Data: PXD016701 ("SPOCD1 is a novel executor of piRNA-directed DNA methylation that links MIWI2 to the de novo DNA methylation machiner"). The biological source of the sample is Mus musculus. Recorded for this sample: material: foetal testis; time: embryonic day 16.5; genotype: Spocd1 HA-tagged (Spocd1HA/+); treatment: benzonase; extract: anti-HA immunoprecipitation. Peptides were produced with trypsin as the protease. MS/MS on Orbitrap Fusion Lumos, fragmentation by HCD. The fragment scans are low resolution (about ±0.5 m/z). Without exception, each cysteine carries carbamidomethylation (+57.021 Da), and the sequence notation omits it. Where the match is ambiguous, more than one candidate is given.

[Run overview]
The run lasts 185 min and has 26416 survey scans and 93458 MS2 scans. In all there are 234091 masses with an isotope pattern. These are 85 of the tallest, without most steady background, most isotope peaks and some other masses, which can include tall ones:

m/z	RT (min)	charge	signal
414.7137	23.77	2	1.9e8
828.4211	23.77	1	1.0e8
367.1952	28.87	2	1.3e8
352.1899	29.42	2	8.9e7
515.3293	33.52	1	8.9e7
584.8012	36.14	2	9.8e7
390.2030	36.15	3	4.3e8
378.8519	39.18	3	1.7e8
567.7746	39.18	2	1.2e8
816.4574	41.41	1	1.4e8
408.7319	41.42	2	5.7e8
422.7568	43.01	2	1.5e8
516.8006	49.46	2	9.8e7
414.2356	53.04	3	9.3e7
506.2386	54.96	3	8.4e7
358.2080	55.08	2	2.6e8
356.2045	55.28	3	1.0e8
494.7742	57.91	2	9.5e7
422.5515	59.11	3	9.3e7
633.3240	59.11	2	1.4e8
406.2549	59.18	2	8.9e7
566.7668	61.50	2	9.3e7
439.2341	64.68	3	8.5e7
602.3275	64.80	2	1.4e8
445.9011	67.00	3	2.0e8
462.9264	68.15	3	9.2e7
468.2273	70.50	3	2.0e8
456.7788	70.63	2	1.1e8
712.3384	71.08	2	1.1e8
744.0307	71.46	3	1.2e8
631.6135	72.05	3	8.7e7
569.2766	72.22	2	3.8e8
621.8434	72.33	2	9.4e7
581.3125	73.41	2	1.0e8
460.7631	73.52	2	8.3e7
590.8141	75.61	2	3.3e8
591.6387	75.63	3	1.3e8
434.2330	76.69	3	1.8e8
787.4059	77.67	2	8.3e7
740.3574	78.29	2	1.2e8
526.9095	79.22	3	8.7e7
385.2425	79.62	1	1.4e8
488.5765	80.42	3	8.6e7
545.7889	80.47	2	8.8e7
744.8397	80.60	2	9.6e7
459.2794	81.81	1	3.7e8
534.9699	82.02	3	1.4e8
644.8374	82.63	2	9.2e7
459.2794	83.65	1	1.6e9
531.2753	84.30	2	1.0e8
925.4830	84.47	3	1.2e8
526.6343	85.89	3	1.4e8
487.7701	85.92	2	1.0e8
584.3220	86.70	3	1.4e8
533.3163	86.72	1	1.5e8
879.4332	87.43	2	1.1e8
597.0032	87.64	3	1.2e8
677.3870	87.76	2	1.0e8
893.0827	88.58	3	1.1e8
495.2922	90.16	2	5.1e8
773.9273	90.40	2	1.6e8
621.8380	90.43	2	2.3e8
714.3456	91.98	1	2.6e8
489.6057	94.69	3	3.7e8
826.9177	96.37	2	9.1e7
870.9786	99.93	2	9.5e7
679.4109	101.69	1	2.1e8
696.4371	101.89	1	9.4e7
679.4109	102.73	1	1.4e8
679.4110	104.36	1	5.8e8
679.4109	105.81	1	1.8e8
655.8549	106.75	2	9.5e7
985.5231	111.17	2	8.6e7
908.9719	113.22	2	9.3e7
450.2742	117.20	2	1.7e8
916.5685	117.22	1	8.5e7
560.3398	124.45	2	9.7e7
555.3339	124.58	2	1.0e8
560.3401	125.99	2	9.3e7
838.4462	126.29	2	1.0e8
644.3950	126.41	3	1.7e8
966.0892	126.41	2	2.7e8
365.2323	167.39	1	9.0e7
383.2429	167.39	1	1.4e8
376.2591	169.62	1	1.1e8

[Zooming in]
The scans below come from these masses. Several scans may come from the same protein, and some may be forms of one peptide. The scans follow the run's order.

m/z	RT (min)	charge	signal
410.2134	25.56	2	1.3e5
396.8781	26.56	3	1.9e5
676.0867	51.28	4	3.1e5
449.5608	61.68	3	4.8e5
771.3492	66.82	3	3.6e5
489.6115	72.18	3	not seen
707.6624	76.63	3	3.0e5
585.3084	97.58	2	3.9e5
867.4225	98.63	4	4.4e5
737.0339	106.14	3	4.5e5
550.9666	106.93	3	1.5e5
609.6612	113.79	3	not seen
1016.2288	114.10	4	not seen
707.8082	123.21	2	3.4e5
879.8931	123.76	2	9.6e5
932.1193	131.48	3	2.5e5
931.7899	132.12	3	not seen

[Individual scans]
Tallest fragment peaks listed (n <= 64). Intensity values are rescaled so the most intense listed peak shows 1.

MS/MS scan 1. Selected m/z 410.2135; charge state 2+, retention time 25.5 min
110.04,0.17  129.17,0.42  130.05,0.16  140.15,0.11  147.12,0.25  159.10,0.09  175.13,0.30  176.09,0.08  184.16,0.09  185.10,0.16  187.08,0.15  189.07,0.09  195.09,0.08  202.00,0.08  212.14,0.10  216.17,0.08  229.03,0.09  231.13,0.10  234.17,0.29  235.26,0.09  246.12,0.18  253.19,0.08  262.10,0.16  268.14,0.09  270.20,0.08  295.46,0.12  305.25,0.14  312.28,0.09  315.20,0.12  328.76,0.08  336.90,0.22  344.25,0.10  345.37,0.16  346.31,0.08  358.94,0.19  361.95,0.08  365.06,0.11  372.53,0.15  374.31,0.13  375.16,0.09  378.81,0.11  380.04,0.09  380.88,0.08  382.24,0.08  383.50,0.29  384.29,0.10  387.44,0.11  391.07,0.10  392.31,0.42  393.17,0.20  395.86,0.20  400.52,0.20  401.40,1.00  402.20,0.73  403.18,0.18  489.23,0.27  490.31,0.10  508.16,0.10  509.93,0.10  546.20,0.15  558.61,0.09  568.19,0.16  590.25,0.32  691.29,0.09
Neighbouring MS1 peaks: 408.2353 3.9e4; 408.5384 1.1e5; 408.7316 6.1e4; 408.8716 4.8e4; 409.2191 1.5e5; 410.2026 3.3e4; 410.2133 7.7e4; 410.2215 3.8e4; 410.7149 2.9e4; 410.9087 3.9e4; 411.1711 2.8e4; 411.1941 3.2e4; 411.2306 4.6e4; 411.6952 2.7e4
Annotation:
129.17,y_1-H2O
147.12,y_1
212.14,b_2-H2O
234.17,y_2
305.25,y_3
401.40,precursor-H2O 2+
402.20,y_4
403.18,y_4 13C
489.23,y_5
490.31,y_5 13C
590.25,y_6
691.29,y_7
Call: QTTSPASK [0.99]

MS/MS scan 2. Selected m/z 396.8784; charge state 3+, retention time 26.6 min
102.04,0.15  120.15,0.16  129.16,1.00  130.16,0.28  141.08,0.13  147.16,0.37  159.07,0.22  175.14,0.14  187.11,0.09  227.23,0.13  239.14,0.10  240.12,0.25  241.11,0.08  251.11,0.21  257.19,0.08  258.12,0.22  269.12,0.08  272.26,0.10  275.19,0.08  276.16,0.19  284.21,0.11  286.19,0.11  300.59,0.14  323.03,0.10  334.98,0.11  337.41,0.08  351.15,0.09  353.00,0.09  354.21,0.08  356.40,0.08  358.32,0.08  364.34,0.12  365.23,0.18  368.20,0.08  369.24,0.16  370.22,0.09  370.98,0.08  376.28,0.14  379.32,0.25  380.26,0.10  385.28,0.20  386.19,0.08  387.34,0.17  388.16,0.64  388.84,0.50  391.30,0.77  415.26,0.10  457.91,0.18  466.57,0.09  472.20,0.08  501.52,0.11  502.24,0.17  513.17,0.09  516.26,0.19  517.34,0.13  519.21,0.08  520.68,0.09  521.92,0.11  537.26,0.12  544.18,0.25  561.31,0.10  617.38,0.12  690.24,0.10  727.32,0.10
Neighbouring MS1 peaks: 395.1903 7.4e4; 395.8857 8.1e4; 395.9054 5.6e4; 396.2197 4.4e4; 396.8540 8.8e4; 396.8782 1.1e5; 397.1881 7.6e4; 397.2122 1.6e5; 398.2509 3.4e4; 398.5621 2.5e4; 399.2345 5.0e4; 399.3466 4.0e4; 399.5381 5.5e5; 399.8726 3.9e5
Annotation:
129.16,b_2 2+ or y_1-H2O
147.16,y_1
239.14,b_2-H2O
240.12,b_2-NH3
257.19,b_2
276.16,y_2
368.20,b_3-H2O
379.32,b_6 2+
391.30,precursor-H2O 3+
521.92,b_8 2+ or y_8-H2O 2+
561.31,y_4
690.24,y_5
Call: QKEIEEREK [0.90]

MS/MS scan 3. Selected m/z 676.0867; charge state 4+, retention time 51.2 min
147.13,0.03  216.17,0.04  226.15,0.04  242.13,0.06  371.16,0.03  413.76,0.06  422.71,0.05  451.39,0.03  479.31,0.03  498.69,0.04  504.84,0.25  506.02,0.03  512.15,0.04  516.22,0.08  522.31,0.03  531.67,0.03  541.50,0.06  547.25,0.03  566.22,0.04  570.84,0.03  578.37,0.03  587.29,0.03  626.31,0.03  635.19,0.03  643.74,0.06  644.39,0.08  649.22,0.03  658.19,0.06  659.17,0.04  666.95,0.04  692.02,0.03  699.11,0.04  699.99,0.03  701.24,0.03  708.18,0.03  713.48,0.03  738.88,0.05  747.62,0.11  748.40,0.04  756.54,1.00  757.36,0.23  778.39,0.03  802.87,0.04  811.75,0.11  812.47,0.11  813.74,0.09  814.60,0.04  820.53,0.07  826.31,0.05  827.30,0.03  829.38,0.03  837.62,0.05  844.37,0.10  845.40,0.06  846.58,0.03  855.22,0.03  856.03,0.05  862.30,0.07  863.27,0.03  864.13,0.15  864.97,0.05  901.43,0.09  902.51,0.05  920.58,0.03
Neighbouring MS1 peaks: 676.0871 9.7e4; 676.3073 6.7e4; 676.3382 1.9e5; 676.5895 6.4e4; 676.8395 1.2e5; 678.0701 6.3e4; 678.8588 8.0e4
Annotation:
147.13,y_1
242.13,b_2
504.84,y_15 3+
547.25,y_6
747.62,y_15-H2O 2+
756.54,y_15 2+
811.75,y_16-H2O 2+ or y_16-NH3 2+
844.37,b_8-H2O
845.40,b_8-H2O 13C
862.30,b_8
863.27,b_8 13C
864.13,y_17 2+
901.43,y_9
902.51,y_9 13C
920.58,y_18 2+
Call: LQETSDTSLSQPQNGDVPKETGKGGK [0.99]

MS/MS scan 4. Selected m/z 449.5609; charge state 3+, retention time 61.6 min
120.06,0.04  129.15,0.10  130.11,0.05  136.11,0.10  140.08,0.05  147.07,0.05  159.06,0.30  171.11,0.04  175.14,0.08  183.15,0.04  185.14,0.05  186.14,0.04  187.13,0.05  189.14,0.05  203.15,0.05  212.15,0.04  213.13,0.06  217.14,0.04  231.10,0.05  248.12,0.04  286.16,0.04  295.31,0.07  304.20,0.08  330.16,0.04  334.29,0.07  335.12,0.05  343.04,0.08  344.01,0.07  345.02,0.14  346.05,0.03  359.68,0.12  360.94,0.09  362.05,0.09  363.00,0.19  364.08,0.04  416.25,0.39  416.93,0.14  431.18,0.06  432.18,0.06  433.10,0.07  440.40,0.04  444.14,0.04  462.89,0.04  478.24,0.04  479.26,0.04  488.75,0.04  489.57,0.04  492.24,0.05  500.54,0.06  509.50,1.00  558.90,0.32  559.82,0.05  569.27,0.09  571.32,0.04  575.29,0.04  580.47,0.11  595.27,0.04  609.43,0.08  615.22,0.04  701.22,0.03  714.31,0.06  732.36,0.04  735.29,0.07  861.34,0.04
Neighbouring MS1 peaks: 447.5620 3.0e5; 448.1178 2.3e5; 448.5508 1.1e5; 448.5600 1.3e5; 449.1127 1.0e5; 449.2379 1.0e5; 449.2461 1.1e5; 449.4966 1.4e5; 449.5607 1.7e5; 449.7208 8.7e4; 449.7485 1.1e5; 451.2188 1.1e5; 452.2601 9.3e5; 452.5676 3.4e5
Annotation:
159.06,W immonium
175.14,y_1
203.15,a_2
213.13,b_2-H2O
231.10,b_2
304.20,y_2
330.16,b_3
359.68,y_5 2+
416.25,y_6 2+
433.10,y_3
509.50,y_7 2+
558.90,y_8 2+
571.32,y_4-H2O
609.43,y_9 2+
Call: ETVWLEREER [0.99]

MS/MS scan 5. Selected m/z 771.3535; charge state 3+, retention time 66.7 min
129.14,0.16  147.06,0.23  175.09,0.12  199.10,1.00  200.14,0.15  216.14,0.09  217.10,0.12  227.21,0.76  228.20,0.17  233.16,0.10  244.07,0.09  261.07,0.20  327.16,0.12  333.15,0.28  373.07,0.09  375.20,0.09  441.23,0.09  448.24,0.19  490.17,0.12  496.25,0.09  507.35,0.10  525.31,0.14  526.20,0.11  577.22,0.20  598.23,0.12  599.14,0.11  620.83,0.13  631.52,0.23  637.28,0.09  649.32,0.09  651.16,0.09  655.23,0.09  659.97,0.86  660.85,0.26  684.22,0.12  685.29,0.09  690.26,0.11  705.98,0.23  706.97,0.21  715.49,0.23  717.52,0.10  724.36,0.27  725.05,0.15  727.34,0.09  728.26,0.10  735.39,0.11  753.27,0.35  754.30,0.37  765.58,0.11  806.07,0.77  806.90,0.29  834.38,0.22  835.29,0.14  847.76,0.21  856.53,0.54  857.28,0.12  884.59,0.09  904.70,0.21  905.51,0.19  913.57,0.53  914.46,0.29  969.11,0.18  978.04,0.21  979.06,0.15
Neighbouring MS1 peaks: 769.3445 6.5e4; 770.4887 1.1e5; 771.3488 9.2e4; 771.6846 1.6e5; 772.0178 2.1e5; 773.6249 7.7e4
Annotation:
175.09,y_1
199.10,a_2
227.21,b_2
244.07,y_2-H2O or b_4 2+
333.15,y_3
448.24,y_4
525.31,y_9 2+
577.22,y_5
631.52,y_11 2+
659.97,y_12 2+
724.36,y_13 2+
765.58,precursor-H2O 3+
806.07,y_14 2+
834.38,y_7
835.29,y_7 13C
856.53,y_15 2+
913.57,y_16 2+
978.04,y_17 2+
Call: LLMENTYEGPDSQKEEDASR [0.90]

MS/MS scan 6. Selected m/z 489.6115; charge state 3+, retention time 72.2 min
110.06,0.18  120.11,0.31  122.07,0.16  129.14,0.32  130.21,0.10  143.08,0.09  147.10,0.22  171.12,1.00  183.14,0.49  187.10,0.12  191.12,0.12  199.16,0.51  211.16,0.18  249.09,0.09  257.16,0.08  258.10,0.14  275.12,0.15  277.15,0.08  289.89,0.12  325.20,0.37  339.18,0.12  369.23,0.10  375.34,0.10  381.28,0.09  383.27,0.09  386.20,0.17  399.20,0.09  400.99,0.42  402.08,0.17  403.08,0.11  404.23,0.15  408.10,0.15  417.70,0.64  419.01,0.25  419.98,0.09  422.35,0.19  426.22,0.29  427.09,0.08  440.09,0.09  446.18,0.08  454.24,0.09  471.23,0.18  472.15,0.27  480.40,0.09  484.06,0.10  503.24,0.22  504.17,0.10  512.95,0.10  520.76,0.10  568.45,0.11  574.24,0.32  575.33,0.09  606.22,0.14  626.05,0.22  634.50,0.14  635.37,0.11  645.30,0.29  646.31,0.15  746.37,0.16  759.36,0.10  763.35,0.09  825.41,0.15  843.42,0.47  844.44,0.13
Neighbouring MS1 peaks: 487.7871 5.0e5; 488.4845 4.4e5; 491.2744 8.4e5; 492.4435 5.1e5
Annotation:
129.14,y_1-H2O
147.10,y_1
171.12,a_2
199.16,b_2
257.16,y_2-H2O
258.10,y_2-NH3
275.12,y_2
381.28,a_4
386.20,y_3-H2O
404.23,y_3
422.35,y_8 2+
503.24,y_4
504.17,y_4 13C
574.24,y_5
575.33,y_5 13C
645.30,y_6
646.31,y_6 13C
746.37,y_7
843.42,y_8
844.44,y_8 13C
Call: VVPINTPTAAVEQK [0.99]

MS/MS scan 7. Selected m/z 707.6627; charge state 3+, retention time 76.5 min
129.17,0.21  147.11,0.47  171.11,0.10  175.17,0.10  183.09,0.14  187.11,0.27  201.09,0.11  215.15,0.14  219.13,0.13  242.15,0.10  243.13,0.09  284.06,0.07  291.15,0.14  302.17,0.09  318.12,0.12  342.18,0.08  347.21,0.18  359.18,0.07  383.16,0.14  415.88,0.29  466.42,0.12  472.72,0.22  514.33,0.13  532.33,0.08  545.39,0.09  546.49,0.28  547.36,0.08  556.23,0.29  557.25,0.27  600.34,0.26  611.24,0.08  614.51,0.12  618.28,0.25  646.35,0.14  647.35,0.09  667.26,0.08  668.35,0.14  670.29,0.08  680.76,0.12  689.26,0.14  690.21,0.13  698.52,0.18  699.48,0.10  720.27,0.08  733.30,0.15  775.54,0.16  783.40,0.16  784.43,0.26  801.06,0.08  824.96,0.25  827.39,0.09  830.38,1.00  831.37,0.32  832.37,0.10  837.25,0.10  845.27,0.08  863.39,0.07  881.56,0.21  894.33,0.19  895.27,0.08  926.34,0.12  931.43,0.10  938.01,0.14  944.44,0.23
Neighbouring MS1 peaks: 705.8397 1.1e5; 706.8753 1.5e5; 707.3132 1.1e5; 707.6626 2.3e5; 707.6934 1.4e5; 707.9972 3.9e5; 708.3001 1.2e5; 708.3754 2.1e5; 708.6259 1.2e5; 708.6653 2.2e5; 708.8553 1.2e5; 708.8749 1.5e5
Annotation:
175.17,y_1
183.09,b_2-H2O
201.09,b_2
342.18,y_3-NH3
359.18,y_3
415.88,y_8 2+
466.42,y_9 2+
472.72,b_8 2+
546.49,b_9 2+
611.24,b_5
618.28,y_6
646.35,b_11 2+
733.30,y_7
830.38,y_8
845.27,b_7
926.34,b_8-H2O
931.43,y_9
944.44,b_8
Call: AEIHCFSVM(ox)VTPDASTPSR [0.99]

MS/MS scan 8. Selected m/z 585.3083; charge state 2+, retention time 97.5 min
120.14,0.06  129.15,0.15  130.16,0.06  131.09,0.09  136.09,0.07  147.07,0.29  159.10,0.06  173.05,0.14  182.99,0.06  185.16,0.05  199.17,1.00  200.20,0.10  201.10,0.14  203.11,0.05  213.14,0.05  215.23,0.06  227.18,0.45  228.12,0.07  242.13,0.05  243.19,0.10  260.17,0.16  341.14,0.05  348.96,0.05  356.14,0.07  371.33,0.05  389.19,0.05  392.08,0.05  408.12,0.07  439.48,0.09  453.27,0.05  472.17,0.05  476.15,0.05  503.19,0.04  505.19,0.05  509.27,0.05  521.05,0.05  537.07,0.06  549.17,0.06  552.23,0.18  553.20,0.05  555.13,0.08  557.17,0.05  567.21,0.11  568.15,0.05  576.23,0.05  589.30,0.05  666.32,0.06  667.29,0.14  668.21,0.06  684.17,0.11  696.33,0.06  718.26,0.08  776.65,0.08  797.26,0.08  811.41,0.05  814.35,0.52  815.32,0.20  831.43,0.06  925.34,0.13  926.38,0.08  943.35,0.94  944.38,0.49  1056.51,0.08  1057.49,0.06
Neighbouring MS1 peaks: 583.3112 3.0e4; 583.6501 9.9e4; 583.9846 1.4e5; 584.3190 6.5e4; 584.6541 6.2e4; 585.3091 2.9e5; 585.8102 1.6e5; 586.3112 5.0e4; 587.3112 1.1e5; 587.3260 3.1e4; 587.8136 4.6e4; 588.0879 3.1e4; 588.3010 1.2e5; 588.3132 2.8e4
Annotation:
120.14,F immonium
129.15,y_1-H2O
136.09,Y immonium
147.07,y_1
199.17,a_2
227.18,b_2
242.13,y_2-H2O
243.19,y_2-NH3
260.17,y_2
356.14,b_3
389.19,y_3
472.17,y_7 2+
503.19,b_4
552.23,y_4
553.20,y_4 13C
576.23,precursor-H2O 2+
667.29,y_5
668.21,y_5 13C
797.26,y_6-NH3
814.35,y_6
815.32,y_6 13C
925.34,y_7-H2O
943.35,y_7
944.38,y_7 13C
1056.51,y_8
1057.49,y_8 13C
Call: ILEFDYEIK [0.99]

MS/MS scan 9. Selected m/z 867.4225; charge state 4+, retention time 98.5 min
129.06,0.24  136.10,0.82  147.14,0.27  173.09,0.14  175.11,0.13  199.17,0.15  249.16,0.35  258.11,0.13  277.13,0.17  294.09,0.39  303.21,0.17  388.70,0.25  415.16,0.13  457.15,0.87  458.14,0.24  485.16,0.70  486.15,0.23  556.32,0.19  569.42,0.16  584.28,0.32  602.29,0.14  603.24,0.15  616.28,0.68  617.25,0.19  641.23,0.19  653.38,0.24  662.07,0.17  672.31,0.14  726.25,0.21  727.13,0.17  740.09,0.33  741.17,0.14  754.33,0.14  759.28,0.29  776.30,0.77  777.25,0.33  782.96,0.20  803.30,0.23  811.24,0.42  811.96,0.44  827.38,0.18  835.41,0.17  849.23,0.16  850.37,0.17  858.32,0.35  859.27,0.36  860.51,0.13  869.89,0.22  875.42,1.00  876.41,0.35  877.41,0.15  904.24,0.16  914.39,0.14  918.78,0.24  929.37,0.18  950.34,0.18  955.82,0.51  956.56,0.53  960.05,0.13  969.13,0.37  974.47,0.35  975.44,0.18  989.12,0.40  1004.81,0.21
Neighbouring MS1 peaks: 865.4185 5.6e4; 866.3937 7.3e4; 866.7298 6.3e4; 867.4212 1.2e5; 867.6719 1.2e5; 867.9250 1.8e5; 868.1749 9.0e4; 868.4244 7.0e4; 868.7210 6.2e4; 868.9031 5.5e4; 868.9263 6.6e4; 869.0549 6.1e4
Annotation:
136.10,Y immonium
175.11,y_1
199.17,a_2
303.21,y_2
388.70,y_6 2+
415.16,y_3-NH3
485.16,b_4-H2O
486.15,b_4-H2O 13C
569.42,y_9 2+
584.28,b_5-H2O
602.29,b_5
616.28,y_5
617.25,y_5 13C
641.23,b_6-H2O
662.07,y_11 2+
759.28,y_6-NH3
776.30,y_6
777.25,y_6 13C
782.96,y_13 2+ or y_21-H2O 3+
827.38,y_22 3+
875.42,y_7
876.41,y_7 13C
918.78,y_16 2+
955.82,y_26 3+
969.13,y_17 2+
974.47,y_8
975.44,y_8 13C
989.12,y_27 3+
1004.81,y_18 2+
Call: EPLYVGVDDDKEVATVDGLEQGYVVCPSEKR [0.99]

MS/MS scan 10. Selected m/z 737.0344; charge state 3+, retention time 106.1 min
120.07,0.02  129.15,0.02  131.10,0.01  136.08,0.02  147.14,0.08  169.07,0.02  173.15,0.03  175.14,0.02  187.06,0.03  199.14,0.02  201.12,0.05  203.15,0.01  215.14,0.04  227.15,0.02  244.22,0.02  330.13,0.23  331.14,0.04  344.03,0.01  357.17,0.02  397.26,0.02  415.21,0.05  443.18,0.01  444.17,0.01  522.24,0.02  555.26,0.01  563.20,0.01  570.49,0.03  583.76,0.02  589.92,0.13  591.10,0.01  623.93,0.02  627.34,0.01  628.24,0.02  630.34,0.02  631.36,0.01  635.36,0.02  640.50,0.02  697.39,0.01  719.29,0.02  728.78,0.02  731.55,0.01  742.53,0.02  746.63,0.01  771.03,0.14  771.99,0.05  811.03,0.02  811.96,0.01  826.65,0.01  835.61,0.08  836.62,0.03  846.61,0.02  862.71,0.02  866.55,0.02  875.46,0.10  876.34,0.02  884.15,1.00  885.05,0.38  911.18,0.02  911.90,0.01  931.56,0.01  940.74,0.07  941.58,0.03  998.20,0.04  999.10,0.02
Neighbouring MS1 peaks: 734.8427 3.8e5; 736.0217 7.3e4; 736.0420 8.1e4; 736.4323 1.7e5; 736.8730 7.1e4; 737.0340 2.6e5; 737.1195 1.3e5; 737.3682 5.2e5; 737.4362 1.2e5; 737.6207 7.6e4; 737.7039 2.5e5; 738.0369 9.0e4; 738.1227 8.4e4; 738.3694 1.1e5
Annotation:
187.06,a_2
215.14,b_2
330.13,b_3
415.21,a_4
570.49,y_9 2+
589.92,y_15 3+
771.03,y_13 2+
835.61,y_14 2+ or b_15-H2O 2+
884.15,y_15 2+
940.74,y_16 2+
998.20,y_17 2+
Call: VDDLPEGTQDRFNSLFSLR [0.99]

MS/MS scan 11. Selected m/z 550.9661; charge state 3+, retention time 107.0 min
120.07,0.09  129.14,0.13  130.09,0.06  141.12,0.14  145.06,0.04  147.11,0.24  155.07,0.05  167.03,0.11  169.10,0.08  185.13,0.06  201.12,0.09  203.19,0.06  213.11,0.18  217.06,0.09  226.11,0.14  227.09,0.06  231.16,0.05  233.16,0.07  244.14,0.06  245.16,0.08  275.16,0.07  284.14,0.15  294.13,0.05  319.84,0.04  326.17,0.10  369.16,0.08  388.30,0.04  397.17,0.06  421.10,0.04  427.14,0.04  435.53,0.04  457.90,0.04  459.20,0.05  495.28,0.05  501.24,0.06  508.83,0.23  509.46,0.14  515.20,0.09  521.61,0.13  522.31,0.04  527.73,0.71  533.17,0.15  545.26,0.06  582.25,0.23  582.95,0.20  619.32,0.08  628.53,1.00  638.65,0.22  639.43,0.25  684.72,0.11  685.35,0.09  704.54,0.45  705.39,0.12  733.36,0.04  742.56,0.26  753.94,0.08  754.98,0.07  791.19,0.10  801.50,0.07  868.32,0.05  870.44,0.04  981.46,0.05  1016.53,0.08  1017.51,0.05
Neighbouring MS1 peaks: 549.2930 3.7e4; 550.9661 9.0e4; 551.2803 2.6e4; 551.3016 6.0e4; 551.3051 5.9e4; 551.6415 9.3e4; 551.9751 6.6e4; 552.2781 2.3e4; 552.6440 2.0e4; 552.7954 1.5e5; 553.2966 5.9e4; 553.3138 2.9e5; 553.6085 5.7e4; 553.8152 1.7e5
Annotation:
120.07,F immonium
129.14,y_1-H2O
145.06,b_2
147.11,y_1
226.11,b_3-H2O
244.14,b_3
284.14,y_4 2+
294.13,y_2
508.83,y_8 2+
582.25,y_9 2+
704.54,y_11 2+
753.94,y_12 2+
1016.53,y_8
1017.51,y_8 13C
Call: GSVMLFPVRPCLFK [0.99]

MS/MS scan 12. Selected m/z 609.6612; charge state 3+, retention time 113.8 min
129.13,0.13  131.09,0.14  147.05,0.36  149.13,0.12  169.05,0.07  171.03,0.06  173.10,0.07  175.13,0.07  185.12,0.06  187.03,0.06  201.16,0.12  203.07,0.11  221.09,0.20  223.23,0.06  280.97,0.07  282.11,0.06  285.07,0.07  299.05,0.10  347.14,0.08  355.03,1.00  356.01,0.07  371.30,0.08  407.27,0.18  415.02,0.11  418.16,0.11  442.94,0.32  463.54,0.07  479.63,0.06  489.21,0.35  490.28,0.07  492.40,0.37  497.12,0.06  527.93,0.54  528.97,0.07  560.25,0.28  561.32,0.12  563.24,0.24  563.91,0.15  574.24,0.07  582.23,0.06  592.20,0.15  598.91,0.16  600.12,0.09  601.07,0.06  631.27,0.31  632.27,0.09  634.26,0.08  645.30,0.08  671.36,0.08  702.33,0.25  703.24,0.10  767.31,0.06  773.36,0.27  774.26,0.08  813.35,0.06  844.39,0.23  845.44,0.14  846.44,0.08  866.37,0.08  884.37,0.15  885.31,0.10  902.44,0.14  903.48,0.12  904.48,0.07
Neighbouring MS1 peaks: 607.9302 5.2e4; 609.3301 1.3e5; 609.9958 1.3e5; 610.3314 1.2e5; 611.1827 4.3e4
Annotation:
173.10,a_2
175.13,y_1
201.16,b_2
347.14,y_3
407.27,b_10 2+
418.16,y_4
442.94,b_11 2+
489.21,y_5
490.28,y_5 13C
492.40,b_12 2+
527.93,b_13 2+
560.25,y_6
561.32,y_6 13C
563.24,b_14 2+
582.23,b_7-H2O
598.91,b_15 2+
631.27,y_7
632.27,y_7 13C
634.26,b_16 2+
671.36,b_8
702.33,y_8
703.24,y_8 13C
767.31,b_20-H2O 2+
773.36,y_9
774.26,y_9 13C
813.35,b_10
844.39,y_10
845.44,y_10 13C
866.37,b_11-H2O
884.37,b_11
885.31,b_11 13C
Call: VTVGGDAAAAAVAAAAAAAATR [0.99]

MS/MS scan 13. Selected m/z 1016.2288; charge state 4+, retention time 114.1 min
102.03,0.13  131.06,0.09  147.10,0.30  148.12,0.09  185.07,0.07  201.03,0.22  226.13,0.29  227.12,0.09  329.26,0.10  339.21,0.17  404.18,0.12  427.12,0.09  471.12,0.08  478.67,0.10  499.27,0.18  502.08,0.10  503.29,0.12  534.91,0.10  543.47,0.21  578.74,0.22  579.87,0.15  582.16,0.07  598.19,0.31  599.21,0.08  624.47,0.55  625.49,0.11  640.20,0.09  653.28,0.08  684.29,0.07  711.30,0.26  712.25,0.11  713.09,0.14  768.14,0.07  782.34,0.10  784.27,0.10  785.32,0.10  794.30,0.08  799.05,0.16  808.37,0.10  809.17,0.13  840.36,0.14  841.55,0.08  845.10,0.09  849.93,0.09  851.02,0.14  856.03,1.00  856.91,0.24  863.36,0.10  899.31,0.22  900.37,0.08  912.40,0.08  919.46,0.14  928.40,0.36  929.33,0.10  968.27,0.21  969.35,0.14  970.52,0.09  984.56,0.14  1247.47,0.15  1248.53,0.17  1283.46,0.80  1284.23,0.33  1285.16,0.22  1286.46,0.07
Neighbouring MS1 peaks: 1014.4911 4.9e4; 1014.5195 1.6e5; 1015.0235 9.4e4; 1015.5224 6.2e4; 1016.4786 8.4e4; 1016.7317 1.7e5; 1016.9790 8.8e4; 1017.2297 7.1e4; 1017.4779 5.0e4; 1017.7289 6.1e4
Annotation:
147.10,y_1
201.03,a_2
404.18,y_4
427.12,a_4
503.29,y_5
624.47,y_12 2+
640.20,y_6
711.30,y_7
712.25,y_7 13C
713.09,b_6
782.34,y_8
784.27,b_7
799.05,y_15 2+
856.03,y_23 3+
863.36,y_16 2+
899.31,b_8
900.37,b_8 13C
919.46,y_9
928.40,y_17 2+ or a_9
984.56,y_18 2+
1247.47,y_12
1283.46,y_23 2+
Call: MPEPEEADGEAELVPQLCVLEEYSVPCAHAAHVTGVK [0.99]

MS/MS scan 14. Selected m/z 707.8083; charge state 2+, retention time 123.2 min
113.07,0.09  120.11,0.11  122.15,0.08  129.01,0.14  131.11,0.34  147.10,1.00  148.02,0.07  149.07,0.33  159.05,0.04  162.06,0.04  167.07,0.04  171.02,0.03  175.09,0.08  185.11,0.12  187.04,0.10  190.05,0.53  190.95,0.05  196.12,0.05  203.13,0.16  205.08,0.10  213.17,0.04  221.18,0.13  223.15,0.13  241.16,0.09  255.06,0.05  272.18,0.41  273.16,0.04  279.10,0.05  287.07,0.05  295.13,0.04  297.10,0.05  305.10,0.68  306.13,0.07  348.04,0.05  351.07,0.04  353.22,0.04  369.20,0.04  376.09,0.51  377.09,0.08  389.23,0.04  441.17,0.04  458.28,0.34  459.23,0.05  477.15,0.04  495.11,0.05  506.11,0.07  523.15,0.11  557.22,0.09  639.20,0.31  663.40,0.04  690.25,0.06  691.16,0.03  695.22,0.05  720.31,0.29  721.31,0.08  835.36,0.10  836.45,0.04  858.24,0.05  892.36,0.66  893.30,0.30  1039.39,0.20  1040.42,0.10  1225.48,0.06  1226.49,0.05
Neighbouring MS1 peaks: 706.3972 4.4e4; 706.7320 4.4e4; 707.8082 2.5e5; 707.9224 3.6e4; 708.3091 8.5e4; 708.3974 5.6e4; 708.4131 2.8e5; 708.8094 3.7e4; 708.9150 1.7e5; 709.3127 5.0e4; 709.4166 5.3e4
Annotation:
120.11,F immonium
159.05,W immonium
162.06,a_1
175.09,y_1
190.05,b_1
255.06,y_2-NH3
272.18,y_2
287.07,b_2-H2O
305.10,b_2
348.04,a_3
376.09,b_3
377.09,b_3 13C
441.17,y_3-NH3
458.28,y_3
459.23,y_3 13C
495.11,a_4
506.11,b_4-NH3
523.15,b_4
557.22,y_4
695.22,b_6
720.31,y_5
721.31,y_5 13C
835.36,y_6
836.45,y_6 13C
858.24,b_7
892.36,y_7
893.30,y_7 13C
1039.39,y_8
1040.42,y_8 13C
1225.48,y_10
1226.49,y_10 13C
Call: (ac)-M(ox)DAFGDYVWPR [0.99]

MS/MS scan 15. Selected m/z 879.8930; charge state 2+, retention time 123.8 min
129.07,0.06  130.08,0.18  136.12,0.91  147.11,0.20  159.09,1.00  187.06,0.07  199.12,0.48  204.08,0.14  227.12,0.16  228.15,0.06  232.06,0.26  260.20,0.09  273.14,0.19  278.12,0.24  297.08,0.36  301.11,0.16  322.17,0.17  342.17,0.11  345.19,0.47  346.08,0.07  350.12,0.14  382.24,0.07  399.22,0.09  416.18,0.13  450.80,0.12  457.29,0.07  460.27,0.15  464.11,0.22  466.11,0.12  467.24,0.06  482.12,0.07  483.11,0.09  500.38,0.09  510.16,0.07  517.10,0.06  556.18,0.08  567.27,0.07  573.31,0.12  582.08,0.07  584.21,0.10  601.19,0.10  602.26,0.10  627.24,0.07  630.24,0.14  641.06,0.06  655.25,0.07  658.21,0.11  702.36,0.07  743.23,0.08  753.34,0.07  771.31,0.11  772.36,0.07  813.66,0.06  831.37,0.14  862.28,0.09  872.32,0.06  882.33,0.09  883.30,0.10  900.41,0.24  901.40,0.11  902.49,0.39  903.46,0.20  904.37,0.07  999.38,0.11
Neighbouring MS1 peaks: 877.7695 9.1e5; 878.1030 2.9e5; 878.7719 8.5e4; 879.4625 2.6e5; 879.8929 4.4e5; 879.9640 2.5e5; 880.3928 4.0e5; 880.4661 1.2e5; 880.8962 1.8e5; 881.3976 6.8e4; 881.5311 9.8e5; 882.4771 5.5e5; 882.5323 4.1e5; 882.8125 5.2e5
Annotation:
136.12,Y immonium
159.09,W immonium
204.08,a_2
232.06,b_2
297.08,y_2
345.19,b_3
416.18,b_4
483.11,y_3
573.31,a_6
584.21,b_6-NH3
601.19,b_6
630.24,a_7
658.21,b_7
743.23,y_5-NH3
753.34,b_8-H2O
771.31,b_8
772.36,b_8 13C
872.32,a_9
882.33,b_9-H2O
883.30,b_9-NH3
900.41,b_9
901.40,b_9 13C
999.38,b_10
Call: CALAGQGLEVYNWYD [0.99]

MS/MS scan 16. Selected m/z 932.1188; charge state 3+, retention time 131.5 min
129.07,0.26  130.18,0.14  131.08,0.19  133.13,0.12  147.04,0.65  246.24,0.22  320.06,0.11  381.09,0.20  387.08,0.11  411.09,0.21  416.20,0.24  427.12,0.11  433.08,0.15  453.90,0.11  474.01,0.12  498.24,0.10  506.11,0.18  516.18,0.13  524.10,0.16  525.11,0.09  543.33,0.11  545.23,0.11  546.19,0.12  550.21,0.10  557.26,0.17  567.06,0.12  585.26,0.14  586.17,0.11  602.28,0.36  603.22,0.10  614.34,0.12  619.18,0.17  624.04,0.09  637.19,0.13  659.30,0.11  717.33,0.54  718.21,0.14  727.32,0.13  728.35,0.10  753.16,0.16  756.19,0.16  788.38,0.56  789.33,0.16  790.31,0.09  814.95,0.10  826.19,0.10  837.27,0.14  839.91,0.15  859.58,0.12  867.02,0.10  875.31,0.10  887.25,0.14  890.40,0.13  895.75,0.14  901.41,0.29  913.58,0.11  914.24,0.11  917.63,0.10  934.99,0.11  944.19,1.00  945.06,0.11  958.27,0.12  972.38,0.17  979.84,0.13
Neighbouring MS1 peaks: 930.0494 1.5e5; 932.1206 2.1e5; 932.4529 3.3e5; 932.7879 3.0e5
Annotation:
129.07,y_1-H2O
147.04,y_1
246.24,y_2
411.09,b_3
416.20,y_4
506.11,b_4-H2O
524.10,b_4
545.23,y_5
585.26,y_6-NH3
602.28,y_6
603.22,y_6 13C
619.18,b_5-H2O
637.19,b_5
717.33,y_7
718.21,y_7 13C
788.38,y_8
789.33,y_8 13C
837.27,b_7
867.02,y_17 2+
901.41,y_9
944.19,y_19 2+
972.38,y_10
Call: SYCLLEAAPGPEGFGLCALAN(deam)GEGLVK [0.95]

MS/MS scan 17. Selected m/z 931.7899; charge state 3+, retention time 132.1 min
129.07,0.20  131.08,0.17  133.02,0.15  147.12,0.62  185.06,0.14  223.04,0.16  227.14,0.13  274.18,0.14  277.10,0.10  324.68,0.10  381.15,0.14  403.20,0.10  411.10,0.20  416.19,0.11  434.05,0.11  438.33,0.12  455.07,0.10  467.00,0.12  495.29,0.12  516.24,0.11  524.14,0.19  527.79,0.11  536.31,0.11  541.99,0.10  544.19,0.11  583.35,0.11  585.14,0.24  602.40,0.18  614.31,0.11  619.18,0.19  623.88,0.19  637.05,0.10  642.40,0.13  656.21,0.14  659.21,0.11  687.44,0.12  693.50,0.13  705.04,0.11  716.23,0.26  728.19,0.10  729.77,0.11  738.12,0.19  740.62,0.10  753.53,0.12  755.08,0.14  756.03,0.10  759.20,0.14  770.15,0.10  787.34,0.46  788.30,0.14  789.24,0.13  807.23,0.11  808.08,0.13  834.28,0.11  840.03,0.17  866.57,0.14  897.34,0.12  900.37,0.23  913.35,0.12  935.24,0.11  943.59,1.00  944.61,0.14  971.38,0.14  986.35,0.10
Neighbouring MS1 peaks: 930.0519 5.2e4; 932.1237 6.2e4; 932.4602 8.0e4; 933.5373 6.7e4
Compared with scan 16, the neutral mass is about 0.99 Da lighter. Shared peaks include that scan's b_3, b_4, y_1, y_4, y_6 and y_17 2+.
Annotation:
129.07,y_1-H2O
147.12,y_1
223.04,a_2
411.10,b_3
416.19,y_4
524.14,b_4
602.40,y_6
619.18,b_5-H2O
716.23,y_7
753.53,y_15 2+
787.34,y_8
788.30,y_8 13C
866.57,y_17 2+
900.37,y_9
943.59,y_19 2+
971.38,y_10
Call: SYCLLEAAPGPEGFGLCALANGEGLVK [0.99]

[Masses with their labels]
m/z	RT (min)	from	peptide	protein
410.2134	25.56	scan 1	QTTSPASK	Ubtf
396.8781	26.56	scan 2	QKEIEEREK	-
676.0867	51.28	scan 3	LQETSDTSLSQPQNGDVPKETGKGGK	Ddx18
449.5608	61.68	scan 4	ETVWLEREER	Map7
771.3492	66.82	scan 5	LLMENTYEGPDSQKEEDASR	DSCC1
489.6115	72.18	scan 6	VVPINTPTAAVEQK	Wdr6
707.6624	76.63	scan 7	AEIHCFSVM(ox)VTPDASTPSR	Wdr6
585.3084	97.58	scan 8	ILEFDYEIK	DSCC1
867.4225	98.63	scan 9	EPLYVGVDDDKEVATVDGLEQGYVVCPSEKR	Ddx18
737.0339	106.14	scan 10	VDDLPEGTQDRFNSLFSLR	DSCC1
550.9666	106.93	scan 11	GSVMLFPVRPCLFK	Wdr6
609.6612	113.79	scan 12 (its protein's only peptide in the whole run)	VTVGGDAAAAAVAAAAAAAATR	Zbtb21 (rests on one peptide)
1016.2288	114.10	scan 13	MPEPEEADGEAELVPQLCVLEEYSVPCAHAAHVTGVK	Wdr6
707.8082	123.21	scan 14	(ac)-M(ox)DAFGDYVWPR	Wdr6
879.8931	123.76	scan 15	CALAGQGLEVYNWYD	Wdr6
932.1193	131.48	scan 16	SYCLLEAAPGPEGFGLCALAN(deam)GEGLVK	Wdr6
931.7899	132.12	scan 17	SYCLLEAAPGPEGFGLCALANGEGLVK	Wdr6

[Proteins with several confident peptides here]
- Scans 3 and 9: 2 peptides of ATP-dependent RNA helicase DDX18 (Ddx18, Q8K363). These scans cover residues 27-52 and 372-402 of its 660 residues.
- Scans 5, 8 and 10: 3 peptides of Sister chromatid cohesion protein DCC1 (DSCC1, Q14AI0). These scans cover residues 147-166, 203-211 and 333-351 of its 399 residues.
- Scans 6, 7, 11, 13, 14, 15, 16 and 17: 7 peptides of tRNA (34-2'-O)-methyltransferase regulator WDR6 (Wdr6, Q99ME2). These scans cover residues 1-11, 392-432, 513-526, 809-827, 1020-1056 and 1111-1125 of its 1125 residues.